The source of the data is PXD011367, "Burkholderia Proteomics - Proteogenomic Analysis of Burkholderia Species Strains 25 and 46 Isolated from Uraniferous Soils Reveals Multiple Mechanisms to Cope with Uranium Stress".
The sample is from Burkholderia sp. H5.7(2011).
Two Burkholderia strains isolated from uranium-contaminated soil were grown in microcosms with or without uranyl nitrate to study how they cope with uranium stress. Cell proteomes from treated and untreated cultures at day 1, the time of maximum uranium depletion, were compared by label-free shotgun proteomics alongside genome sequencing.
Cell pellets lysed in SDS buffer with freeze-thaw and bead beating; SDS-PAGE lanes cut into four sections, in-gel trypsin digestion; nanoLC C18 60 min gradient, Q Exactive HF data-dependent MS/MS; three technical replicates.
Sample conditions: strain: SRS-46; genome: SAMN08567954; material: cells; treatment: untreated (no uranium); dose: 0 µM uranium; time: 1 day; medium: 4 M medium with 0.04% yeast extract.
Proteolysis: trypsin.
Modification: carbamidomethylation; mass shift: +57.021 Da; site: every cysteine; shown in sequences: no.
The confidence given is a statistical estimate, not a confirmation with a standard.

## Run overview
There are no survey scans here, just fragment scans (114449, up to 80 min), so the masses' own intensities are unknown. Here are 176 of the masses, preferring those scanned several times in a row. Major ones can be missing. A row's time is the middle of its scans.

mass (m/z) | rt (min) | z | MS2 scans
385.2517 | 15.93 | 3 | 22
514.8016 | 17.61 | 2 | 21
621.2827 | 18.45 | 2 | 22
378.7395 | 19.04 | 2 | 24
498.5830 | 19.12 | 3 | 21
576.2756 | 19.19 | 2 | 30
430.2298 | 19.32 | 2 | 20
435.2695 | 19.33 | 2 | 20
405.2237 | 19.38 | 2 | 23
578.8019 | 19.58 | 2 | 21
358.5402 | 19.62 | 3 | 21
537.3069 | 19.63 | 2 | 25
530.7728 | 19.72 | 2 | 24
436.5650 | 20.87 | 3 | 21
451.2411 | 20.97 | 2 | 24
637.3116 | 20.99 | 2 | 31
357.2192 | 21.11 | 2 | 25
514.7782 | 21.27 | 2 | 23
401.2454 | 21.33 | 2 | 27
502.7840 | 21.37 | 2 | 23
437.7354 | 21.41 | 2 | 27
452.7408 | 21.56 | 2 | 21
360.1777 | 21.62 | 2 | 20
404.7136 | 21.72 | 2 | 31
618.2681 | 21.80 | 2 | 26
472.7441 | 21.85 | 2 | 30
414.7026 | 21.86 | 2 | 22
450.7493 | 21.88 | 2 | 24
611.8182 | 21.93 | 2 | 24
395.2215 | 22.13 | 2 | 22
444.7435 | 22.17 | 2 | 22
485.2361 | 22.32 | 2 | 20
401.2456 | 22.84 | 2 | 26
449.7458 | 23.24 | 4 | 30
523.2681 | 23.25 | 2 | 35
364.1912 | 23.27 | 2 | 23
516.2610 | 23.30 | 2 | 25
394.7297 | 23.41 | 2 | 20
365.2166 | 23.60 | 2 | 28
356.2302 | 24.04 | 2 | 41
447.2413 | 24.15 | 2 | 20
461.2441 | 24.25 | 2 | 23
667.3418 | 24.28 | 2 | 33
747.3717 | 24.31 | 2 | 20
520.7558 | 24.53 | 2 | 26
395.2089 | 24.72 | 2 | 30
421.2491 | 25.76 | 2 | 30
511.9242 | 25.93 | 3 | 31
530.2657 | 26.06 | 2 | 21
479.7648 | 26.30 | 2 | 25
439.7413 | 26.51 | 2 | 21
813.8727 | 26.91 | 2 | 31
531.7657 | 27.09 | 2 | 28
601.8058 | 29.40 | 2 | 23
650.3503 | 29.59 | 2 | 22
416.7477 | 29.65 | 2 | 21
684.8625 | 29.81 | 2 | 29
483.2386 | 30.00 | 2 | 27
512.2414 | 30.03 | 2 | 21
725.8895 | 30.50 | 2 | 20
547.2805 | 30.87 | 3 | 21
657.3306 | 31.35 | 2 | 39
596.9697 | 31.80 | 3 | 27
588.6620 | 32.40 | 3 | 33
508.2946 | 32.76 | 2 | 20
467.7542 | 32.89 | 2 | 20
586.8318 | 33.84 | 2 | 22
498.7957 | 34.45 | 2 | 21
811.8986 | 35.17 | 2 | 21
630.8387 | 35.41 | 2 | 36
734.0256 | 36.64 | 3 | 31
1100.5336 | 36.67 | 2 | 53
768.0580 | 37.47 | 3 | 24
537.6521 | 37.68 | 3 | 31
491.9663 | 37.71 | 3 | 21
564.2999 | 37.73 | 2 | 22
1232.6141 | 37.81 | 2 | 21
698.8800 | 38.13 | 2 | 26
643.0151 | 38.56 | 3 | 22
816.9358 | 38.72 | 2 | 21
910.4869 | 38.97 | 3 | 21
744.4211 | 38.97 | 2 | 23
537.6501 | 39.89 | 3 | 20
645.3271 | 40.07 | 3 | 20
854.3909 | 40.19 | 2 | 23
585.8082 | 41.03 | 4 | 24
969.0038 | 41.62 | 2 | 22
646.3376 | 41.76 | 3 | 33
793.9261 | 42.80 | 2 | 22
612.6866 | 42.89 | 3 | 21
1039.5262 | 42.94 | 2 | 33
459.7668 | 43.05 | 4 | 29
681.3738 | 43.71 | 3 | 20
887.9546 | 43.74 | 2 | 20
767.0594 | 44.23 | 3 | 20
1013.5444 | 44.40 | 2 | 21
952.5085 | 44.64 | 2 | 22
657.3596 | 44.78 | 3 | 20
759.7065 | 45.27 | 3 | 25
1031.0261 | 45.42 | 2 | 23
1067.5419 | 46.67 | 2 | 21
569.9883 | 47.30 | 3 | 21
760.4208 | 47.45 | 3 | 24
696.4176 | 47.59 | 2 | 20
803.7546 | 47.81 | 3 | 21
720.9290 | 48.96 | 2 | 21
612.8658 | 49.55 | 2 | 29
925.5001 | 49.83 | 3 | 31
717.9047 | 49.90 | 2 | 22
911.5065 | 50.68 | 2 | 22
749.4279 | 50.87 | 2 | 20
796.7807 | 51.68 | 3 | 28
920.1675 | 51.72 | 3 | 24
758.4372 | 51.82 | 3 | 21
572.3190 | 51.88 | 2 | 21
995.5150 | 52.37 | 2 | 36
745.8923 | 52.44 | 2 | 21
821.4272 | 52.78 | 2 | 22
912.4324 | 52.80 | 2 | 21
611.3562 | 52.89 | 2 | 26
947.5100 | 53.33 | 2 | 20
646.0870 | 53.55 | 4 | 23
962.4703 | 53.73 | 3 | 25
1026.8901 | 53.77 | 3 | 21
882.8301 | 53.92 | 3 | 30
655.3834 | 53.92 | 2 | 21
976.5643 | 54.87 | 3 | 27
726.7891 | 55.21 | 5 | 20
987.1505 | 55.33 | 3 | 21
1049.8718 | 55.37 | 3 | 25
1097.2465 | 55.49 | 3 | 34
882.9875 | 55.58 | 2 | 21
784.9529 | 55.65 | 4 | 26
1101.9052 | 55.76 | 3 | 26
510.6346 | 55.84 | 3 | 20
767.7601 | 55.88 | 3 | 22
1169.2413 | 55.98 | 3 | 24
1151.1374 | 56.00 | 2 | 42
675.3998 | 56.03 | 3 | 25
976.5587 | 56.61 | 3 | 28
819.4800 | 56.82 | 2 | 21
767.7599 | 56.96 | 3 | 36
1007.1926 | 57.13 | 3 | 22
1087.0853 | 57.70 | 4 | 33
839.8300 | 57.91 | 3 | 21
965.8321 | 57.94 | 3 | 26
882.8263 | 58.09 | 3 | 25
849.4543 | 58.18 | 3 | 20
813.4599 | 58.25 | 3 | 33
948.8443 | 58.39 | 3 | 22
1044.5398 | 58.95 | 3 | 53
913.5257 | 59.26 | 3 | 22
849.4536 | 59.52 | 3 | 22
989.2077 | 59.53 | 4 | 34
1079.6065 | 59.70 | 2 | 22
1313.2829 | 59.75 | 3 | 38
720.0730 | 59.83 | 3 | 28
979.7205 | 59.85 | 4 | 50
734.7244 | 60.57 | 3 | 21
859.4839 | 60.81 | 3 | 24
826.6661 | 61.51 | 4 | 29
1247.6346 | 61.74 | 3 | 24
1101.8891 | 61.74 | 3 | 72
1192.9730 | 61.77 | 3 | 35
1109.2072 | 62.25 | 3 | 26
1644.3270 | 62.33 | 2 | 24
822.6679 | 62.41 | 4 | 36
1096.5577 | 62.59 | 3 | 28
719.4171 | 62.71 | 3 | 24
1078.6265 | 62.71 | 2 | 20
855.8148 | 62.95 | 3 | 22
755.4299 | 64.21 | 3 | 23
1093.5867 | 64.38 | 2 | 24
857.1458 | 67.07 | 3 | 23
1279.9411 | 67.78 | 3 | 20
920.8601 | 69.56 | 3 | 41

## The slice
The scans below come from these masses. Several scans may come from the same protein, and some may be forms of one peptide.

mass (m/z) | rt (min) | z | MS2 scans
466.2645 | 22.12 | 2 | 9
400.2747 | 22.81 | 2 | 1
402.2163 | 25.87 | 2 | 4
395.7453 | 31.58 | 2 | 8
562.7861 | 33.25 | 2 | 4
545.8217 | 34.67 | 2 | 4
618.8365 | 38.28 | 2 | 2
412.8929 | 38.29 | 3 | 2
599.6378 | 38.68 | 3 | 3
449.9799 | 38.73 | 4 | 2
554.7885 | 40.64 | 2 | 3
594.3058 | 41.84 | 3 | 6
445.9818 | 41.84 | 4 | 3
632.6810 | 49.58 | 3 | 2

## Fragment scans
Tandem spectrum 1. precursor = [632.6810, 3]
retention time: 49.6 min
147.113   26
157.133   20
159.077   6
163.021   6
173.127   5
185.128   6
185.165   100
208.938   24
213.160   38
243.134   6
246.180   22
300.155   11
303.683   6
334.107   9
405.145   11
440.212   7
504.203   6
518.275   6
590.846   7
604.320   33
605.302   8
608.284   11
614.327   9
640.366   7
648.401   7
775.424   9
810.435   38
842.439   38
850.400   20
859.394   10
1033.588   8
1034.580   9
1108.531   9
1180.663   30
Leading candidate: VLADM[+15.9949]AVFDKAAFAAIVK 90%
From: Large ribosomal subunit protein bL20 (rplT, A0A081VDL1, Burkholderia cepacia)
Fragment ions: y1+ (147.113), int. LA-CO (157.133), int. LA (185.128), a2+ (185.165), b2+ (213.160), y2+ (246.180), int. LAD (300.155), int. ADM[+15.9949] (334.107), int. ADM[+15.9949]A (405.145), y11++ (590.846), y12++ (640.366), y6+ (648.401), y16-CH4SO++ (810.435), y16++ (842.439), y10+ (1033.588), y11+ (1180.663)

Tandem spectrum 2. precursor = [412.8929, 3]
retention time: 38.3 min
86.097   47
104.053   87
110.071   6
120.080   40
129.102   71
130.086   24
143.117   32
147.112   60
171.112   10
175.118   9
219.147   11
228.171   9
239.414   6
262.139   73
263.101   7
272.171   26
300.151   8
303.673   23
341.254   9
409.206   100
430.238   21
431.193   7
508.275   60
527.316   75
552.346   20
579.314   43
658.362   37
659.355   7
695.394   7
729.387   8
Leading candidate: KVLADMAVFDK 99%
From: Large ribosomal subunit protein bL20 (rplT, A0A081VDL1, Burkholderia cepacia)
Fragment ions: imm. L/I (86.097), imm. M (104.053), imm. F (120.080), y1-H2O+ (129.102), y1-NH3+ (130.086), int. AV-CO (143.117), y1+ (147.112), int. AV (171.112), b2+ (228.171), y2+ (262.139), int. FD (263.101), b3+ (341.254), y3+ (409.206), int. LADM (431.193), y4+ (508.275), b5+ (527.316), y5+ (579.314), b6+ (658.362), b7+ (729.387)

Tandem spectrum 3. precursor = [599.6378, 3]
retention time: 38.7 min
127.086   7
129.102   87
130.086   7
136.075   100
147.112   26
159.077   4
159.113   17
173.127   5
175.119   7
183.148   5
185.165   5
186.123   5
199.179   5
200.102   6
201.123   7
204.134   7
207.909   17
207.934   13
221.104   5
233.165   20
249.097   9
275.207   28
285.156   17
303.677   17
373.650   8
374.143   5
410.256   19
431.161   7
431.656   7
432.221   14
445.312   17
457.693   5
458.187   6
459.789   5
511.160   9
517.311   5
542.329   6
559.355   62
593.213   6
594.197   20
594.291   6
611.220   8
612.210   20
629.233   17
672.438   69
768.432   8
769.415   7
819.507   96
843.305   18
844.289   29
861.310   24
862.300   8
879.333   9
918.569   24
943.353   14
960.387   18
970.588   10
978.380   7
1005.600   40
Leading candidate: QHDM[+15.9949]TYSVFINGLKK 99%
From: Large ribosomal subunit protein bL20 (rplT, A0A081VDL1, Burkholderia cepacia)
Fragment ions: y1-H2O+ (129.102), y1-NH3+ (130.086), imm. Y (136.075), y1+ (147.112), b2-NH3+ (249.097), y2+ (275.207), int. ING (285.156), y7++ (410.256), b7-H2O++ (431.161), b7-NH3++ (431.656), int. FING (432.221), y4+ (445.312), y8++ (459.789), b4-NH3+ (511.160), y5-NH3+ (542.329), y5+ (559.355), b5-H2O+ (611.220), b5-NH3+ (612.210), b5+ (629.233), y6+ (672.438), y7+ (819.507), b7-H2O+ (861.310), b7-NH3+ (862.300), b7+ (879.333), y8+ (918.569), b8-H2O+ (960.387), y9+ (1005.600)

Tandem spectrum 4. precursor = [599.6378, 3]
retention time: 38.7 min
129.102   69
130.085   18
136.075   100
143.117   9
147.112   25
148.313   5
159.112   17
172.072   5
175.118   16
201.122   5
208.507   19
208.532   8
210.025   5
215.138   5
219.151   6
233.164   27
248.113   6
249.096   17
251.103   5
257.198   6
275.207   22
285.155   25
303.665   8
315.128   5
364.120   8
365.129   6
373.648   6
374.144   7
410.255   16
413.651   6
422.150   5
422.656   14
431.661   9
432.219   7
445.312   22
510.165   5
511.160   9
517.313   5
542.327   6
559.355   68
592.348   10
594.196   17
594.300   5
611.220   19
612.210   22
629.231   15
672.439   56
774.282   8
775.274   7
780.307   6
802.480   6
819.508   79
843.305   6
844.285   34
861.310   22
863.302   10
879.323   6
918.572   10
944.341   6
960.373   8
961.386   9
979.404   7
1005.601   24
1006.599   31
The same precursor as scan 3 and at about the same time. Shared peaks include that scan's y2+, y4+, y5+, y6+, y7+, y7++, y8+ and y9+.
Leading candidate: QHDM[+15.9949]TYSVFINGLKK 99%
From: Large ribosomal subunit protein bL20 (rplT, A0A081VDL1, Burkholderia cepacia)
Fragment ions: y1-H2O+ (129.102), y1-NH3+ (130.085), imm. Y (136.075), y1+ (147.112), int. NG (172.072), b2-H2O+ (248.113), b2-NH3+ (249.096), int. YS (251.103), y2-H2O+ (257.198), y2+ (275.207), int. ING (285.155), b3-NH3+ (364.120), y7++ (410.255), y4+ (445.312), b4-NH3+ (511.160), y5-NH3+ (542.327), y5+ (559.355), b5-H2O+ (611.220), b5-NH3+ (612.210), b5+ (629.231), y6+ (672.439), b6-H2O+ (774.282), b6-NH3+ (775.274), y7-NH3+ (802.480), y7+ (819.508), b7-H2O+ (861.310), b7+ (879.323), y8+ (918.572), y9+ (1005.601)

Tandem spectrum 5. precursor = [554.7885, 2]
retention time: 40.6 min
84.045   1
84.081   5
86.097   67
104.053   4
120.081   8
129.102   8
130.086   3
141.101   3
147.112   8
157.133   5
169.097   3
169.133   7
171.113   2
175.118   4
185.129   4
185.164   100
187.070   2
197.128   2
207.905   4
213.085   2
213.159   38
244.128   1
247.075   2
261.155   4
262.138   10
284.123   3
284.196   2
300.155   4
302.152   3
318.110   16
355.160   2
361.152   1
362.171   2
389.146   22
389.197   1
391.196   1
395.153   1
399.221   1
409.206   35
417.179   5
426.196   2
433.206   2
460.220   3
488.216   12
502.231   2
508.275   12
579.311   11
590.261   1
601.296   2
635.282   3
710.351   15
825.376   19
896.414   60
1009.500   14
Relative to scan 2, this peptide measures about 128.09 Da lighter. Shared peaks include scan 2's y1+, y2+, y3+, y4+ and y5+. Shifted by that mass: scan 2's b3+ to 213.159 (b2+ here), b5+ to 399.221 (b4+ here), b7+ to 601.296 (b6+ here).
Leading candidate: VLADMAVFDK 99%
From: Large ribosomal subunit protein bL20 (rplT, A0A081VDL1, Burkholderia cepacia)
Fragment ions: imm. K-NH3 (84.081), imm. L/I (86.097), imm. M (104.053), imm. F (120.081), y1-H2O+ (129.102), y1-NH3+ (130.086), y1+ (147.112), int. LA-CO (157.133), int. AV (171.113), int. LA (185.129), a2+ (185.164), int. AD (187.070), b2+ (213.159), y2-H2O+ (244.128), int. DM (247.075), y2+ (262.138), b3+ (284.196), int. LAD (300.155), int. MAV (302.152), int. ADM (318.110), int. VFD (362.171), int. ADMA (389.146), y3-H2O+ (391.196), b4+ (399.221), y3+ (409.206), int. DMAV (417.179), int. AVFD (433.206), y4+ (508.275), y5+ (579.311), b6+ (601.296), y6+ (710.351), y7+ (825.376), y8+ (896.414), y9+ (1009.500)

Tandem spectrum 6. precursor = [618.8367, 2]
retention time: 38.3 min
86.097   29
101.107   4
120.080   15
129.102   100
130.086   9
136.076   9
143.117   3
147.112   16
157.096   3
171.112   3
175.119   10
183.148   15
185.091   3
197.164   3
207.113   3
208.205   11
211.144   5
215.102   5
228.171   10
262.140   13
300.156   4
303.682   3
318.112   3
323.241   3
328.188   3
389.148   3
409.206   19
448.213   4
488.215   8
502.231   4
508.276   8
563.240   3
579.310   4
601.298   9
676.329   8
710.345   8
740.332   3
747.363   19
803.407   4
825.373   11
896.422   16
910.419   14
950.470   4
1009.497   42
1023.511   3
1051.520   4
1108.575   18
The same neutral mass as scan 2, at another charge and at about the same time. Shared peaks include that scan's b2+, y1+, y2+, y3+, y4+ and y5+.
Leading candidate: KVLADMAVFDK 99%
From: Large ribosomal subunit protein bL20 (rplT, A0A081VDL1, Burkholderia cepacia)
Fragment ions: imm. L/I (86.097), a1+ (101.107), imm. F (120.080), y1-H2O+ (129.102), y1-NH3+ (130.086), int. AV-CO (143.117), y1+ (147.112), int. AV (171.112), b2-NH3+ (211.144), b2+ (228.171), y2+ (262.140), int. LAD (300.156), int. ADM (318.112), b3-H2O+ (323.241), int. ADMA (389.148), y3+ (409.206), y4+ (508.276), y5+ (579.310), y6+ (710.345), y7+ (825.373), y8+ (896.422), y9+ (1009.497), y10+ (1108.575)

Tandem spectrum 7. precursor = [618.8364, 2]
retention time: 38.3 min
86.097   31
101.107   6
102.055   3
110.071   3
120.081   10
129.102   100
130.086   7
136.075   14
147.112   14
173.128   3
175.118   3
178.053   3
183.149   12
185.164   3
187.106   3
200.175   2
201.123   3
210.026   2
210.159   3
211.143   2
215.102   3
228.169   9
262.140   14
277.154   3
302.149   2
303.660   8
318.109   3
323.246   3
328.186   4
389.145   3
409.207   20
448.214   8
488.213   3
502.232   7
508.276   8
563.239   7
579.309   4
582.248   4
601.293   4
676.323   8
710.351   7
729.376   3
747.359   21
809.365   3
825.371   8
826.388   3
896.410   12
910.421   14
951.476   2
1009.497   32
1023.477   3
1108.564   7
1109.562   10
The same precursor as scan 6 and at about the same time. The peaks in common include scan 6's y3+, y4+, y5+, y6+, y7+, y8+, y9+ and y10+.
Leading candidate: KVLADMAVFDK 99%
From: Large ribosomal subunit protein bL20 (rplT, A0A081VDL1, Burkholderia cepacia)
Fragment ions: imm. L/I (86.097), a1+ (101.107), imm. F (120.081), y1-H2O+ (129.102), y1-NH3+ (130.086), y1+ (147.112), a2+ (200.175), b2-H2O+ (210.159), b2-NH3+ (211.143), b2+ (228.169), y2+ (262.140), int. MAV (302.149), int. ADM (318.109), b3-H2O+ (323.246), int. ADMA (389.145), y3+ (409.207), y4+ (508.276), y5+ (579.309), y6+ (710.351), y7+ (825.371), y8+ (896.410), y9+ (1009.497), y10+ (1108.564)

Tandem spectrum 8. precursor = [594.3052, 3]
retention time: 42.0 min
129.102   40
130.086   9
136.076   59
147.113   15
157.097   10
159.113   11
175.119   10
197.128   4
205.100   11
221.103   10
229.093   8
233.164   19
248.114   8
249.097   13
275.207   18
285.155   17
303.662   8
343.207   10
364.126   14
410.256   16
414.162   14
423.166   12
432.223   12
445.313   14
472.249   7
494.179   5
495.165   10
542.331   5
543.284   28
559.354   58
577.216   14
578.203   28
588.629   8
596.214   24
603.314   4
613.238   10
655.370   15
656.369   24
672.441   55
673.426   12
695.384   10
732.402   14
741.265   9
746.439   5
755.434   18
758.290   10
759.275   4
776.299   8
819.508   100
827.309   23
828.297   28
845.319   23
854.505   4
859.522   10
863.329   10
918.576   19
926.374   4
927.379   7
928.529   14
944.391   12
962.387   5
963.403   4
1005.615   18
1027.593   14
Against scan 3, this peptide measures about 16.00 Da lighter. The peaks in common include that scan's y2+, y4+, y5+, y6+, y7+, y7++, y8+ and y9+. Moved by the same mass: that scan's b5+ to 613.238, b7+ to 863.329.
Leading candidate: QHDMTYSVFINGLKK 99%
From: Large ribosomal subunit protein bL20 (rplT, A0A081VDL1, Burkholderia cepacia)
Fragment ions: y1-H2O+ (129.102), y1-NH3+ (130.086), imm. Y (136.076), y1+ (147.113), b2-H2O+ (248.114), b2-NH3+ (249.097), y2+ (275.207), int. ING (285.155), b3-NH3+ (364.126), y7++ (410.256), b7-H2O++ (423.166), int. FING (432.223), y4+ (445.313), b4-H2O+ (494.179), b4-NH3+ (495.165), y5-NH3+ (542.331), y5+ (559.354), p-NH3+++ (588.629), b5-NH3+ (596.214), b5+ (613.238), y6+ (672.441), b6-H2O+ (758.290), b6-NH3+ (759.275), b6+ (776.299), y7+ (819.508), b7-H2O+ (845.319), b7+ (863.329), y8+ (918.576), b8-H2O+ (944.391), b8+ (962.387), y9+ (1005.615)

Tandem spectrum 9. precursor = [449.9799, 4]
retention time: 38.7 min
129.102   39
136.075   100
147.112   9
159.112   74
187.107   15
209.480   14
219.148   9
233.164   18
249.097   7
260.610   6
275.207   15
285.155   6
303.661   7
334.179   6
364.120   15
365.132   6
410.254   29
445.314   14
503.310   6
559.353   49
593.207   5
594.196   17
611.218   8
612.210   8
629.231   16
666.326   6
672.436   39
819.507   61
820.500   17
Same neutral mass as scan 3, at another charge and at about the same time. Recurring here: scan 3's b5+, y1+, y2+, y4+, y5+, y6+, y7+ and y7++.
Leading candidate: QHDM[+15.9949]TYSVFINGLKK 99%
From: Large ribosomal subunit protein bL20 (rplT, A0A081VDL1, Burkholderia cepacia)
Fragment ions: y1-H2O+ (129.102), imm. Y (136.075), y1+ (147.112), int. SV-CO (159.112), int. SV (187.107), b2-NH3+ (249.097), y2+ (275.207), int. ING (285.155), b3-NH3+ (364.120), y7++ (410.254), y4+ (445.314), y9++ (503.310), y5+ (559.353), b5-H2O+ (611.218), b5-NH3+ (612.210), b5+ (629.231), y6+ (672.436), y7+ (819.507)

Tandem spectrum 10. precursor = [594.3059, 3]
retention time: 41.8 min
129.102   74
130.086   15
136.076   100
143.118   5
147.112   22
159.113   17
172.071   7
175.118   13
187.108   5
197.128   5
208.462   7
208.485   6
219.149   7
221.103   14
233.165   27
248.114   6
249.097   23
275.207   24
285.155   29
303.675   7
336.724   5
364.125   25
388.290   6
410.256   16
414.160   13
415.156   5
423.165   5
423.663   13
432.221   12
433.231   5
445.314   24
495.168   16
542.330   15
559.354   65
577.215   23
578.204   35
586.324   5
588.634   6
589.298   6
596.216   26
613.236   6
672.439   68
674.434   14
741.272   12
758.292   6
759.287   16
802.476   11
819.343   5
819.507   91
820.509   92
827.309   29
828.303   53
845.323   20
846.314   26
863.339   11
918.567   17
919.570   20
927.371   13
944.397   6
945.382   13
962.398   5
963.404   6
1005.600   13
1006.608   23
Same precursor as scan 8 and at about the same time. Shared peaks include that scan's y2+, y4+, y5+, y6+, y7+, y7++, y8+ and y9+.
Leading candidate: QHDMTYSVFINGLKK 99%
From: Large ribosomal subunit protein bL20 (rplT, A0A081VDL1, Burkholderia cepacia)
Fragment ions: y1-H2O+ (129.102), y1-NH3+ (130.086), imm. Y (136.076), y1+ (147.112), int. SV-CO (159.113), int. NG (172.071), int. SV (187.108), b2-H2O+ (248.114), b2-NH3+ (249.097), y2+ (275.207), int. ING (285.155), y6++ (336.724), b3-NH3+ (364.125), y3+ (388.290), y7++ (410.256), b7-H2O++ (423.165), b7-NH3++ (423.663), int. FING (432.221), y4+ (445.314), b4-NH3+ (495.168), y5-NH3+ (542.330), y5+ (559.354), p-NH3+++ (588.634), b5-NH3+ (596.216), b5+ (613.236), y6+ (672.439), b6-H2O+ (758.292), y7-NH3+ (802.476), y7+ (819.507), y7+ M+1 (820.509), b7-H2O+ (845.323), b7-NH3+ (846.314), b7+ (863.339), y8+ (918.567), y8+ M+1 (919.570), b8-H2O+ (944.397), b8-NH3+ (945.382), b8+ (962.398), b8+ M+1 (963.404), y9+ (1005.600)

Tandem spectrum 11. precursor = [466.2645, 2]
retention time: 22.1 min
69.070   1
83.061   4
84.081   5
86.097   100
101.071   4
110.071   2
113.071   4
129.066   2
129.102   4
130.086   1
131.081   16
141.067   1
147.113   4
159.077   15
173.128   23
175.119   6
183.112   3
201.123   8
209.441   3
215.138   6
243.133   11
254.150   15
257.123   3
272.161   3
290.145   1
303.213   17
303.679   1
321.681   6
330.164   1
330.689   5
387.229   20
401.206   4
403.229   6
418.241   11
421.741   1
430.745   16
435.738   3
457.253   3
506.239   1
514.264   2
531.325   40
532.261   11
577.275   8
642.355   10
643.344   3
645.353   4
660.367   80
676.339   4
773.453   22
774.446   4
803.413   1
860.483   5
Leading candidate: ASIELDRK 99%
From: Large ribosomal subunit protein bL20 (rplT, A0A081VDL1, Burkholderia cepacia)
Fragment ions: imm. K-NH3 (84.081), imm. L/I (86.097), y1-H2O+ (129.102), y1-NH3+ (130.086), a2+ (131.081), b2-H2O+ (141.067), y1+ (147.113), b2+ (159.077), int. SI-CO (173.128), int. SI-H2O (183.112), int. SI (201.123), int. IE-CO (215.138), int. IE (243.133), b3-H2O+ (254.150), b3+ (272.161), y2+ (303.213), y5-H2O++ (321.681), int. SIE (330.164), y5++ (330.689), y6++ (387.229), b4+ (401.206), y3+ (418.241), y7-H2O++ (421.741), y7++ (430.745), int. ELDR (514.264), y4+ (531.325), y5-H2O+ (642.355), y5-NH3+ (643.344), y5+ (660.367), y6+ (773.453), y7+ (860.483)

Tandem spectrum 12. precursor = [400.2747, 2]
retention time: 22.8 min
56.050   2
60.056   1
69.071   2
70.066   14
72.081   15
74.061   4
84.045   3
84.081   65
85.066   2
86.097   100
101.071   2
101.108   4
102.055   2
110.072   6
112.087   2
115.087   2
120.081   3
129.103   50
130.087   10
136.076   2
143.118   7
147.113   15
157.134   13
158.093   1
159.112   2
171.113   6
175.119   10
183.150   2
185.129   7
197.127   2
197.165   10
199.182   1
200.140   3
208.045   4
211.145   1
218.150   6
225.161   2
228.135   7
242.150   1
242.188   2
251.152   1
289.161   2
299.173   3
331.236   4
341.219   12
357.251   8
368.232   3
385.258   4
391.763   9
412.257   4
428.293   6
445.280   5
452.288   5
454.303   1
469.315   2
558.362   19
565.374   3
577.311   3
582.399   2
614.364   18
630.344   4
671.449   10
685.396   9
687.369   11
Leading candidate: KIINLAK 99%
From: Large ribosomal subunit protein bL20 (rplT, A0A081VDL1, Burkholderia cepacia)
Fragment ions: imm. K-NH3 (84.081), imm. L/I (86.097), a1+ (101.108), y1-H2O+ (129.103), y1-NH3+ (130.087), y1+ (147.113), y2-H2O+ (200.140), y2+ (218.150), b2-NH3+ (225.161), b2+ (242.188), int. NLA (299.173), y3+ (331.236), int. IIN (341.219), p-NH3++ (391.763), int. INLA (412.257), y4+ (445.280), b4-NH3+ (452.288), int. IINL (454.303), b4+ (469.315), y5+ (558.362), b5-NH3+ (565.374), b5+ (582.399), y6+ (671.449)
Likely interfering peptide: IAGATPIR [z=2] - y1+ (175.119), b2+ (185.129), b3+ (242.150), y3+ (385.258), y6+ (614.364), y7+ (685.396)

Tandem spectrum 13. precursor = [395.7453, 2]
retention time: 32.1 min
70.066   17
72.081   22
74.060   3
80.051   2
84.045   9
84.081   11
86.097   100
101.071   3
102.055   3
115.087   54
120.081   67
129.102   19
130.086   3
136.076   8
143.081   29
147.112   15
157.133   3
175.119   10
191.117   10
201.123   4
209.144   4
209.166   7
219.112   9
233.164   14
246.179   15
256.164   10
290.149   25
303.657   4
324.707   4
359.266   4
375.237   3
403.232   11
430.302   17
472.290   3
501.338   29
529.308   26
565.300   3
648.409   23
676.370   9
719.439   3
Relative to scan 1, the neutral mass is about 1105.55 Da lighter. The peaks in common include that scan's y1+, y2+ and y6+.
Leading candidate: AAFAAIVK 98%
From: Large ribosomal subunit protein bL20 (rplT, A0A081VDL1, Burkholderia cepacia)
Fragment ions: imm. V (72.081), imm. K-NH3 (84.081), imm. L/I (86.097), a2+ (115.087), imm. F (120.081), y1-H2O+ (129.102), y1-NH3+ (130.086), b2+ (143.081), y1+ (147.112), int. AF-CO (191.117), int. AF (219.112), y2+ (246.179), int. AAI (256.164), b3+ (290.149), y6++ (324.707), y3+ (359.266), int. FAAI (403.232), y4+ (430.302), y5+ (501.338), y6+ (648.409), y7+ (719.439)

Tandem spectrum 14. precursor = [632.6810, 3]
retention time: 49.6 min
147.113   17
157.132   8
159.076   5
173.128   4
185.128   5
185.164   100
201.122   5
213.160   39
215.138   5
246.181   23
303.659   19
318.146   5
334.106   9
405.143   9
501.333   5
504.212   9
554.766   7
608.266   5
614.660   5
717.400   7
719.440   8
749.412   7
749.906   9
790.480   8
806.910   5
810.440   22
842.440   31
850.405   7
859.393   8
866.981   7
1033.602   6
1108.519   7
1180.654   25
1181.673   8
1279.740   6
Same precursor as scan 1 and at about the same time. Recurring here: that scan's b2+, y1+, y2+, y10+ and y16++.
Leading candidate: VLADM[+15.9949]AVFDKAAFAAIVK 99%
From: Large ribosomal subunit protein bL20 (rplT, A0A081VDL1, Burkholderia cepacia)
Fragment ions: y1+ (147.113), int. LA-CO (157.132), int. LA (185.128), a2+ (185.164), b2+ (213.160), y2+ (246.181), int. M[+15.9949]AV (318.146), int. ADM[+15.9949] (334.106), int. ADM[+15.9949]A (405.143), y5+ (501.333), y7+ (719.440), y14++ (749.412), y8+ (790.480), y16-CH4SO++ (810.440), y16++ (842.440), y10+ (1033.602), y12+ (1279.740)

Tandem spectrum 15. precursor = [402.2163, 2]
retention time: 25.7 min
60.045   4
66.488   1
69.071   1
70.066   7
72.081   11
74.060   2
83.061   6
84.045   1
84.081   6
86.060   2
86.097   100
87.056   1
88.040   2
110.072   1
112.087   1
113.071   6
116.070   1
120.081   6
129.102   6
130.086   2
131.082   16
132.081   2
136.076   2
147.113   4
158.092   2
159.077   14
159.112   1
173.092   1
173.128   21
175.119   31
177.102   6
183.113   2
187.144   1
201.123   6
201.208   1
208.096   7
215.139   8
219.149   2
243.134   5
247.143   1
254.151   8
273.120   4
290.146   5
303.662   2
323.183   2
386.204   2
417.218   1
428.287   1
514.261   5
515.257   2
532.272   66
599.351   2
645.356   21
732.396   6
Relative to scan 11, the neutral mass is about 128.10 Da lighter. The peaks in common include that scan's b2+. Shifted by that mass, divided by the ion's charge: scan 11's y2+ to 175.119 (y1+ here), y3+ to 290.146 (y2+ here), y5+ to 532.272 (y4+ here), y6+ to 645.356 (y5+ here), y6++ to 323.183 (y5++ here).
Leading candidate: ASIELDR 85%
From: Large ribosomal subunit protein bL20 (rplT, A0A081VDL1, Burkholderia cepacia)
Fragment ions: imm. S (60.045), imm. E-H2O (84.045), imm. L/I (86.097), imm. D (88.040), imm. R-NH3 (112.087), a2+ (131.082), y1-NH3+ (158.092), b2+ (159.077), int. SI-CO (173.128), y1+ (175.119), int. SI-H2O (183.113), int. SI (201.123), int. IE-CO (215.139), int. IE (243.134), b3-H2O+ (254.151), y2-NH3+ (273.120), y2+ (290.146), y5++ (323.183), y3-NH3+ (386.204), y4-H2O+ (514.261), y4+ (532.272), y5+ (645.356), y6+ (732.396)

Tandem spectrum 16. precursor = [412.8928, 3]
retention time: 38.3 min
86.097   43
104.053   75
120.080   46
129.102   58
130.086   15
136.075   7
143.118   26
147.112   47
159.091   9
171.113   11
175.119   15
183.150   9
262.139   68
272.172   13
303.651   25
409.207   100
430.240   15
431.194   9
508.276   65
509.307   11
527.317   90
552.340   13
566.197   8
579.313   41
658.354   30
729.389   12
Same precursor as scan 2 and at about the same time. Recurring here: scan 2's b5+, b6+, b7+, y1+, y2+, y3+, y4+ and y5+.
Leading candidate: KVLADMAVFDK 99%
From: Large ribosomal subunit protein bL20 (rplT, A0A081VDL1, Burkholderia cepacia)
Fragment ions: imm. L/I (86.097), imm. M (104.053), imm. F (120.080), y1-H2O+ (129.102), y1-NH3+ (130.086), int. AV-CO (143.118), y1+ (147.112), int. AV (171.113), y2+ (262.139), y3+ (409.207), int. LADM (431.194), y4+ (508.276), b5-H2O+ (509.307), b5+ (527.317), y5+ (579.313), b6+ (658.354), b7+ (729.389)

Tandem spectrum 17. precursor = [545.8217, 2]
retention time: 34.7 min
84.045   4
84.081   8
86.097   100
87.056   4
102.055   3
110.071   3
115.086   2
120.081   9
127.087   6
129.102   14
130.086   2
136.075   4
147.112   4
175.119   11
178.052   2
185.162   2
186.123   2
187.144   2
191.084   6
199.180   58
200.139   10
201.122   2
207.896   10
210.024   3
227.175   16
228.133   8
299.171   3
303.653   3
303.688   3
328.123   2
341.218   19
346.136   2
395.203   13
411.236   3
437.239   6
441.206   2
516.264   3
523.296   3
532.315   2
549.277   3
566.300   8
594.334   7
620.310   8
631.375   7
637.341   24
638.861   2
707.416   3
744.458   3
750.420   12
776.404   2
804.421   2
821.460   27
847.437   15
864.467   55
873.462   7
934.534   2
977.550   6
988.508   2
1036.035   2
Leading candidate: IINLAK[+43.0058]GYR 90%
From: Large ribosomal subunit protein bL20 (rplT, A0A081VDL1, Burkholderia cepacia)
Fragment ions: imm. L/I (86.097), imm. N (87.056), imm. Y (136.075), y1+ (175.119), a2+ (199.180), int. IN-CO (200.139), b2+ (227.175), int. IN (228.133), int. NLA (299.171), b3+ (341.218), y3+ (395.203), y4-NH3+ (549.277), y4+ (566.300), y5-NH3+ (620.310), y5+ (637.341), y6+ (750.420), y7-NH3+ (847.437), y7+ (864.467), y8+ (977.550)

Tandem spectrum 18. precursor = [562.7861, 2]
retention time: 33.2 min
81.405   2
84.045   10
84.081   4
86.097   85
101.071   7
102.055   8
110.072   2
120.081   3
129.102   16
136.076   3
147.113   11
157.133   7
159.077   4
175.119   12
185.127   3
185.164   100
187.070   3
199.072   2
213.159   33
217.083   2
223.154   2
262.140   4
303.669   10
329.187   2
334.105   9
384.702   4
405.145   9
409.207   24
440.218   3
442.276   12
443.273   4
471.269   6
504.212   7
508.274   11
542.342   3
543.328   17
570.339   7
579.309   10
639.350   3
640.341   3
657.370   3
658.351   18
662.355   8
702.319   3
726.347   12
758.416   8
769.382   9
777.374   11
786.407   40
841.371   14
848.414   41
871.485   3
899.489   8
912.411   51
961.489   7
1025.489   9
Compared with scan 5, the neutral mass is about 16.00 Da heavier. Shared peaks include scan 5's b2+, y1+, y2+, y3+, y4+ and y5+. Moved by the same mass: that scan's y6+ to 726.347, y7+ to 841.371, y8+ to 912.411, y9+ to 1025.489.
Leading candidate: VLADM[+15.9949]AVFDK 99%
From: Large ribosomal subunit protein bL20 (rplT, A0A081VDL1, Burkholderia cepacia)
Fragment ions: imm. K-NH3 (84.081), imm. L/I (86.097), imm. F (120.081), y1-H2O+ (129.102), y1+ (147.113), int. LA-CO (157.133), int. AD-CO (159.077), int. LA (185.127), a2+ (185.164), int. AD (187.070), b2+ (213.159), y2+ (262.140), int. ADM[+15.9949] (334.105), int. ADM[+15.9949]A (405.145), y3+ (409.207), y4+ (508.274), y5+ (579.309), y6+ (726.347), y7-CH4SO+ (777.374), y7+ (841.371), y8-CH4SO+ (848.414), y8+ (912.411), y9+ (1025.489)
Likely interfering peptide: RLNSVSELQDTPAVR [z=3] - y1+ (175.119), y4+ (442.276), b4+ (471.269), y5+ (543.328), b6+ (657.370), y6+ (658.351), b7+ (786.407), b8+ (899.489)

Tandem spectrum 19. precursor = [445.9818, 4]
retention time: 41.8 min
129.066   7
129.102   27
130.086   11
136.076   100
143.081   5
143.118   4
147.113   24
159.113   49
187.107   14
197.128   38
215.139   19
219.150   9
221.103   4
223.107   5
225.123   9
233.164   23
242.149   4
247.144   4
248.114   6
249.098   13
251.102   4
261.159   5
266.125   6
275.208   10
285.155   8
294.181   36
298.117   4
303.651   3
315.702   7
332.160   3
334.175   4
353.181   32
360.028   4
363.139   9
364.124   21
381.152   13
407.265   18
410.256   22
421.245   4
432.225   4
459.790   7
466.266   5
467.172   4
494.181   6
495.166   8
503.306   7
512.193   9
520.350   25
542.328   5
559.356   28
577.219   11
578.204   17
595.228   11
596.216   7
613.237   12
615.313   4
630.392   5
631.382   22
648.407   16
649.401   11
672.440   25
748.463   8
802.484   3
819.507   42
Same neutral mass as scan 10, at another charge and at about the same time. Shared peaks include scan 10's b5+, y1+, y2+, y5+, y6+, y7+ and y7++.
Leading candidate: QHDMTYSVFINGLKK 99%
From: Large ribosomal subunit protein bL20 (rplT, A0A081VDL1, Burkholderia cepacia)
Fragment ions: y1-H2O+ (129.102), y1-NH3+ (130.086), imm. Y (136.076), y1+ (147.113), int. SV-CO (159.113), int. SV (187.107), int. VF-CO (219.150), int. YS-CO (223.107), int. FI-CO (233.164), int. VF (247.144), b2-H2O+ (248.114), b2-NH3+ (249.098), int. YS (251.102), int. FI (261.159), b2+ (266.125), y2+ (275.208), int. ING (285.155), b5-H2O++ (298.117), int. SVF (334.175), b3-H2O+ (363.139), b3-NH3+ (364.124), b3+ (381.152), y7++ (410.256), int. FING (432.225), y8++ (459.790), b4-H2O+ (494.181), b4-NH3+ (495.166), y9++ (503.306), b4+ (512.193), y5-NH3+ (542.328), y5+ (559.356), b5-H2O+ (595.228), b5-NH3+ (596.216), b5+ (613.237), y6+ (672.440), y7-NH3+ (802.484), y7+ (819.507)
Likely interfering peptide: AAVELLFK [z=2] - b2+ (143.081), b3+ (242.149), y2+ (294.181), y3+ (407.265), y4+ (520.350), y6+ (748.463)

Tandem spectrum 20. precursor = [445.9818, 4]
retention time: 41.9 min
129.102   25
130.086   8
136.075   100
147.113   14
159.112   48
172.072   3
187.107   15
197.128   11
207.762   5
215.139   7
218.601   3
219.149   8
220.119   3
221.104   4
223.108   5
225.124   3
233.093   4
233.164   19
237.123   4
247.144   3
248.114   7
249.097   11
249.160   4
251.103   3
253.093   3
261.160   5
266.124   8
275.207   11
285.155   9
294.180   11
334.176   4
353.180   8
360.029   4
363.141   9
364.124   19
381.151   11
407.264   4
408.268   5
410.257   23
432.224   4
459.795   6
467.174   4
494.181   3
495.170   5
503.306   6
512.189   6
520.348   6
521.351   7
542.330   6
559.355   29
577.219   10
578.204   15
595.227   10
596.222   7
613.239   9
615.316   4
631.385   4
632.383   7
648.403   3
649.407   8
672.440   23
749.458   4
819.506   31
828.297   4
The same precursor as scan 19 and at about the same time. Shared peaks include that scan's y1+, y2+, y5+, y6+, y7+, y7++, y8++ and y9++.
Leading candidate: QHDMTYSVFINGLKK 99%
From: Large ribosomal subunit protein bL20 (rplT, A0A081VDL1, Burkholderia cepacia)
Fragment ions: y1-H2O+ (129.102), y1-NH3+ (130.086), imm. Y (136.075), y1+ (147.113), int. SV-CO (159.112), int. NG (172.072), int. SV (187.107), int. VF-CO (219.149), int. YS-CO (223.108), int. MT (233.093), int. FI-CO (233.164), int. VF (247.144), b2-H2O+ (248.114), b2-NH3+ (249.097), int. YS (251.103), int. HD (253.093), int. FI (261.160), b2+ (266.124), y2+ (275.207), int. ING (285.155), int. SVF (334.176), b3-H2O+ (363.141), b3-NH3+ (364.124), b3+ (381.151), y7++ (410.257), int. FING (432.224), y8++ (459.795), b4-H2O+ (494.181), b4-NH3+ (495.170), y9++ (503.306), b4+ (512.189), y5-NH3+ (542.330), y5+ (559.355), b5-H2O+ (595.227), b5+ (613.239), y6+ (672.440), y7+ (819.506)

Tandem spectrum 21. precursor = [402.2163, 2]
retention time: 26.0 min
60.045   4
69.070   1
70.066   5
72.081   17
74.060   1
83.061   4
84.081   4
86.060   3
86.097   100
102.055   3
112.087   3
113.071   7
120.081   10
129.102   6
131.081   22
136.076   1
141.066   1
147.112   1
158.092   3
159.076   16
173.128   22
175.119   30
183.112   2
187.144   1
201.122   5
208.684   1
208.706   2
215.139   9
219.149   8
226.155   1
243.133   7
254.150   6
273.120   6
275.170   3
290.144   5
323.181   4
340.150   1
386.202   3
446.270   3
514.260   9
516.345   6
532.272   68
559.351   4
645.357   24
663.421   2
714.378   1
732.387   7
Same precursor as scan 15 and at about the same time. Shared peaks include scan 15's b2+, y1+, y2+, y4+, y5+, y5++ and y6+.
Leading candidate: ASIELDR 90%
From: Large ribosomal subunit protein bL20 (rplT, A0A081VDL1, Burkholderia cepacia)
Fragment ions: imm. S (60.045), imm. L/I (86.097), imm. E (102.055), imm. R-NH3 (112.087), a2+ (131.081), b2-H2O+ (141.066), y1-NH3+ (158.092), b2+ (159.076), int. SI-CO (173.128), y1+ (175.119), int. SI-H2O (183.112), int. SI (201.122), int. IE-CO (215.139), int. IE (243.133), b3-H2O+ (254.150), y2-NH3+ (273.120), y2+ (290.144), y5++ (323.181), y3-NH3+ (386.202), y4-H2O+ (514.260), y4+ (532.272), y5+ (645.357), y6-H2O+ (714.378), y6+ (732.387)

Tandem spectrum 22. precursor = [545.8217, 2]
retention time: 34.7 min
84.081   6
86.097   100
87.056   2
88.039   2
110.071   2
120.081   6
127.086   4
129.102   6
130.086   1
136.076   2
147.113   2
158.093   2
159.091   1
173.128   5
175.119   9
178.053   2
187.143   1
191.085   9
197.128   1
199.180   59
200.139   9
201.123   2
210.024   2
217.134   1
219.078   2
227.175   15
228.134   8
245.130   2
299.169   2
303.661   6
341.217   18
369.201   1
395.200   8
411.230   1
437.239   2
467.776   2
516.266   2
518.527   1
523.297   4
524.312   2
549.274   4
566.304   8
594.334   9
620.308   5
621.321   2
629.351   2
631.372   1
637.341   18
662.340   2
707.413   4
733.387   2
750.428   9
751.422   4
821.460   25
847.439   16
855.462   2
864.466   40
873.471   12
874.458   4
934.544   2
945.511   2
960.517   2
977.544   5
Same precursor as scan 17 and at about the same time. Recurring here: that scan's b3+, y1+, y3+, y4+, y5+, y6+, y7+ and y8+.
Leading candidate: IINLAK[+43.0058]GYR 90%
From: Large ribosomal subunit protein bL20 (rplT, A0A081VDL1, Burkholderia cepacia)
Fragment ions: imm. L/I (86.097), imm. N (87.056), imm. Y (136.076), y1-NH3+ (158.093), y1+ (175.119), a2+ (199.180), int. IN-CO (200.139), b2+ (227.175), int. IN (228.134), int. NLA (299.169), b3+ (341.217), y3+ (395.200), y4-NH3+ (549.274), y4+ (566.304), y5-NH3+ (620.308), y5+ (637.341), y6+ (750.428), y7-NH3+ (847.439), y7+ (864.466), y8-NH3+ (960.517), y8+ (977.544)

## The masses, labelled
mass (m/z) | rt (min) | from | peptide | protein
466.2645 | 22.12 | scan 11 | ASIELDRK | rplT
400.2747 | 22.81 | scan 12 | KIINLAK | rplT
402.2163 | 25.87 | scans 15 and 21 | ASIELDR | rplT
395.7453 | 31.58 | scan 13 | AAFAAIVK | rplT
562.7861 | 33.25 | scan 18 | VLADM[+15.9949]AVFDK | rplT
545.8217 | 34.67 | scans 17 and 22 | IINLAK[+43.0058]GYR | rplT
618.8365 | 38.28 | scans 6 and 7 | KVLADMAVFDK | rplT
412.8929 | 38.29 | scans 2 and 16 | KVLADMAVFDK | rplT
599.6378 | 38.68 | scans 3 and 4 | QHDM[+15.9949]TYSVFINGLKK | rplT
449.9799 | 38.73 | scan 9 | QHDM[+15.9949]TYSVFINGLKK | rplT
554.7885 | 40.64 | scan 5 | VLADMAVFDK | rplT
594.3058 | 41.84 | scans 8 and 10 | QHDMTYSVFINGLKK | rplT
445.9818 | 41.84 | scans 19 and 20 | QHDMTYSVFINGLKK | rplT
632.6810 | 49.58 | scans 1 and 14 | VLADM[+15.9949]AVFDKAAFAAIVK | rplT

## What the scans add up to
- Scans 1, 2, 3, 4, 5, 6, 7, 8, 9, 10, 11, 12, 13, 14, 15, 16, 17, 18, 19, 20, 21 and 22: 9 peptides of Large ribosomal subunit protein bL20 (rplT, A0A081VDL1, Burkholderia cepacia). These scans cover residues 16-25 and 71-111 of its 119 residues.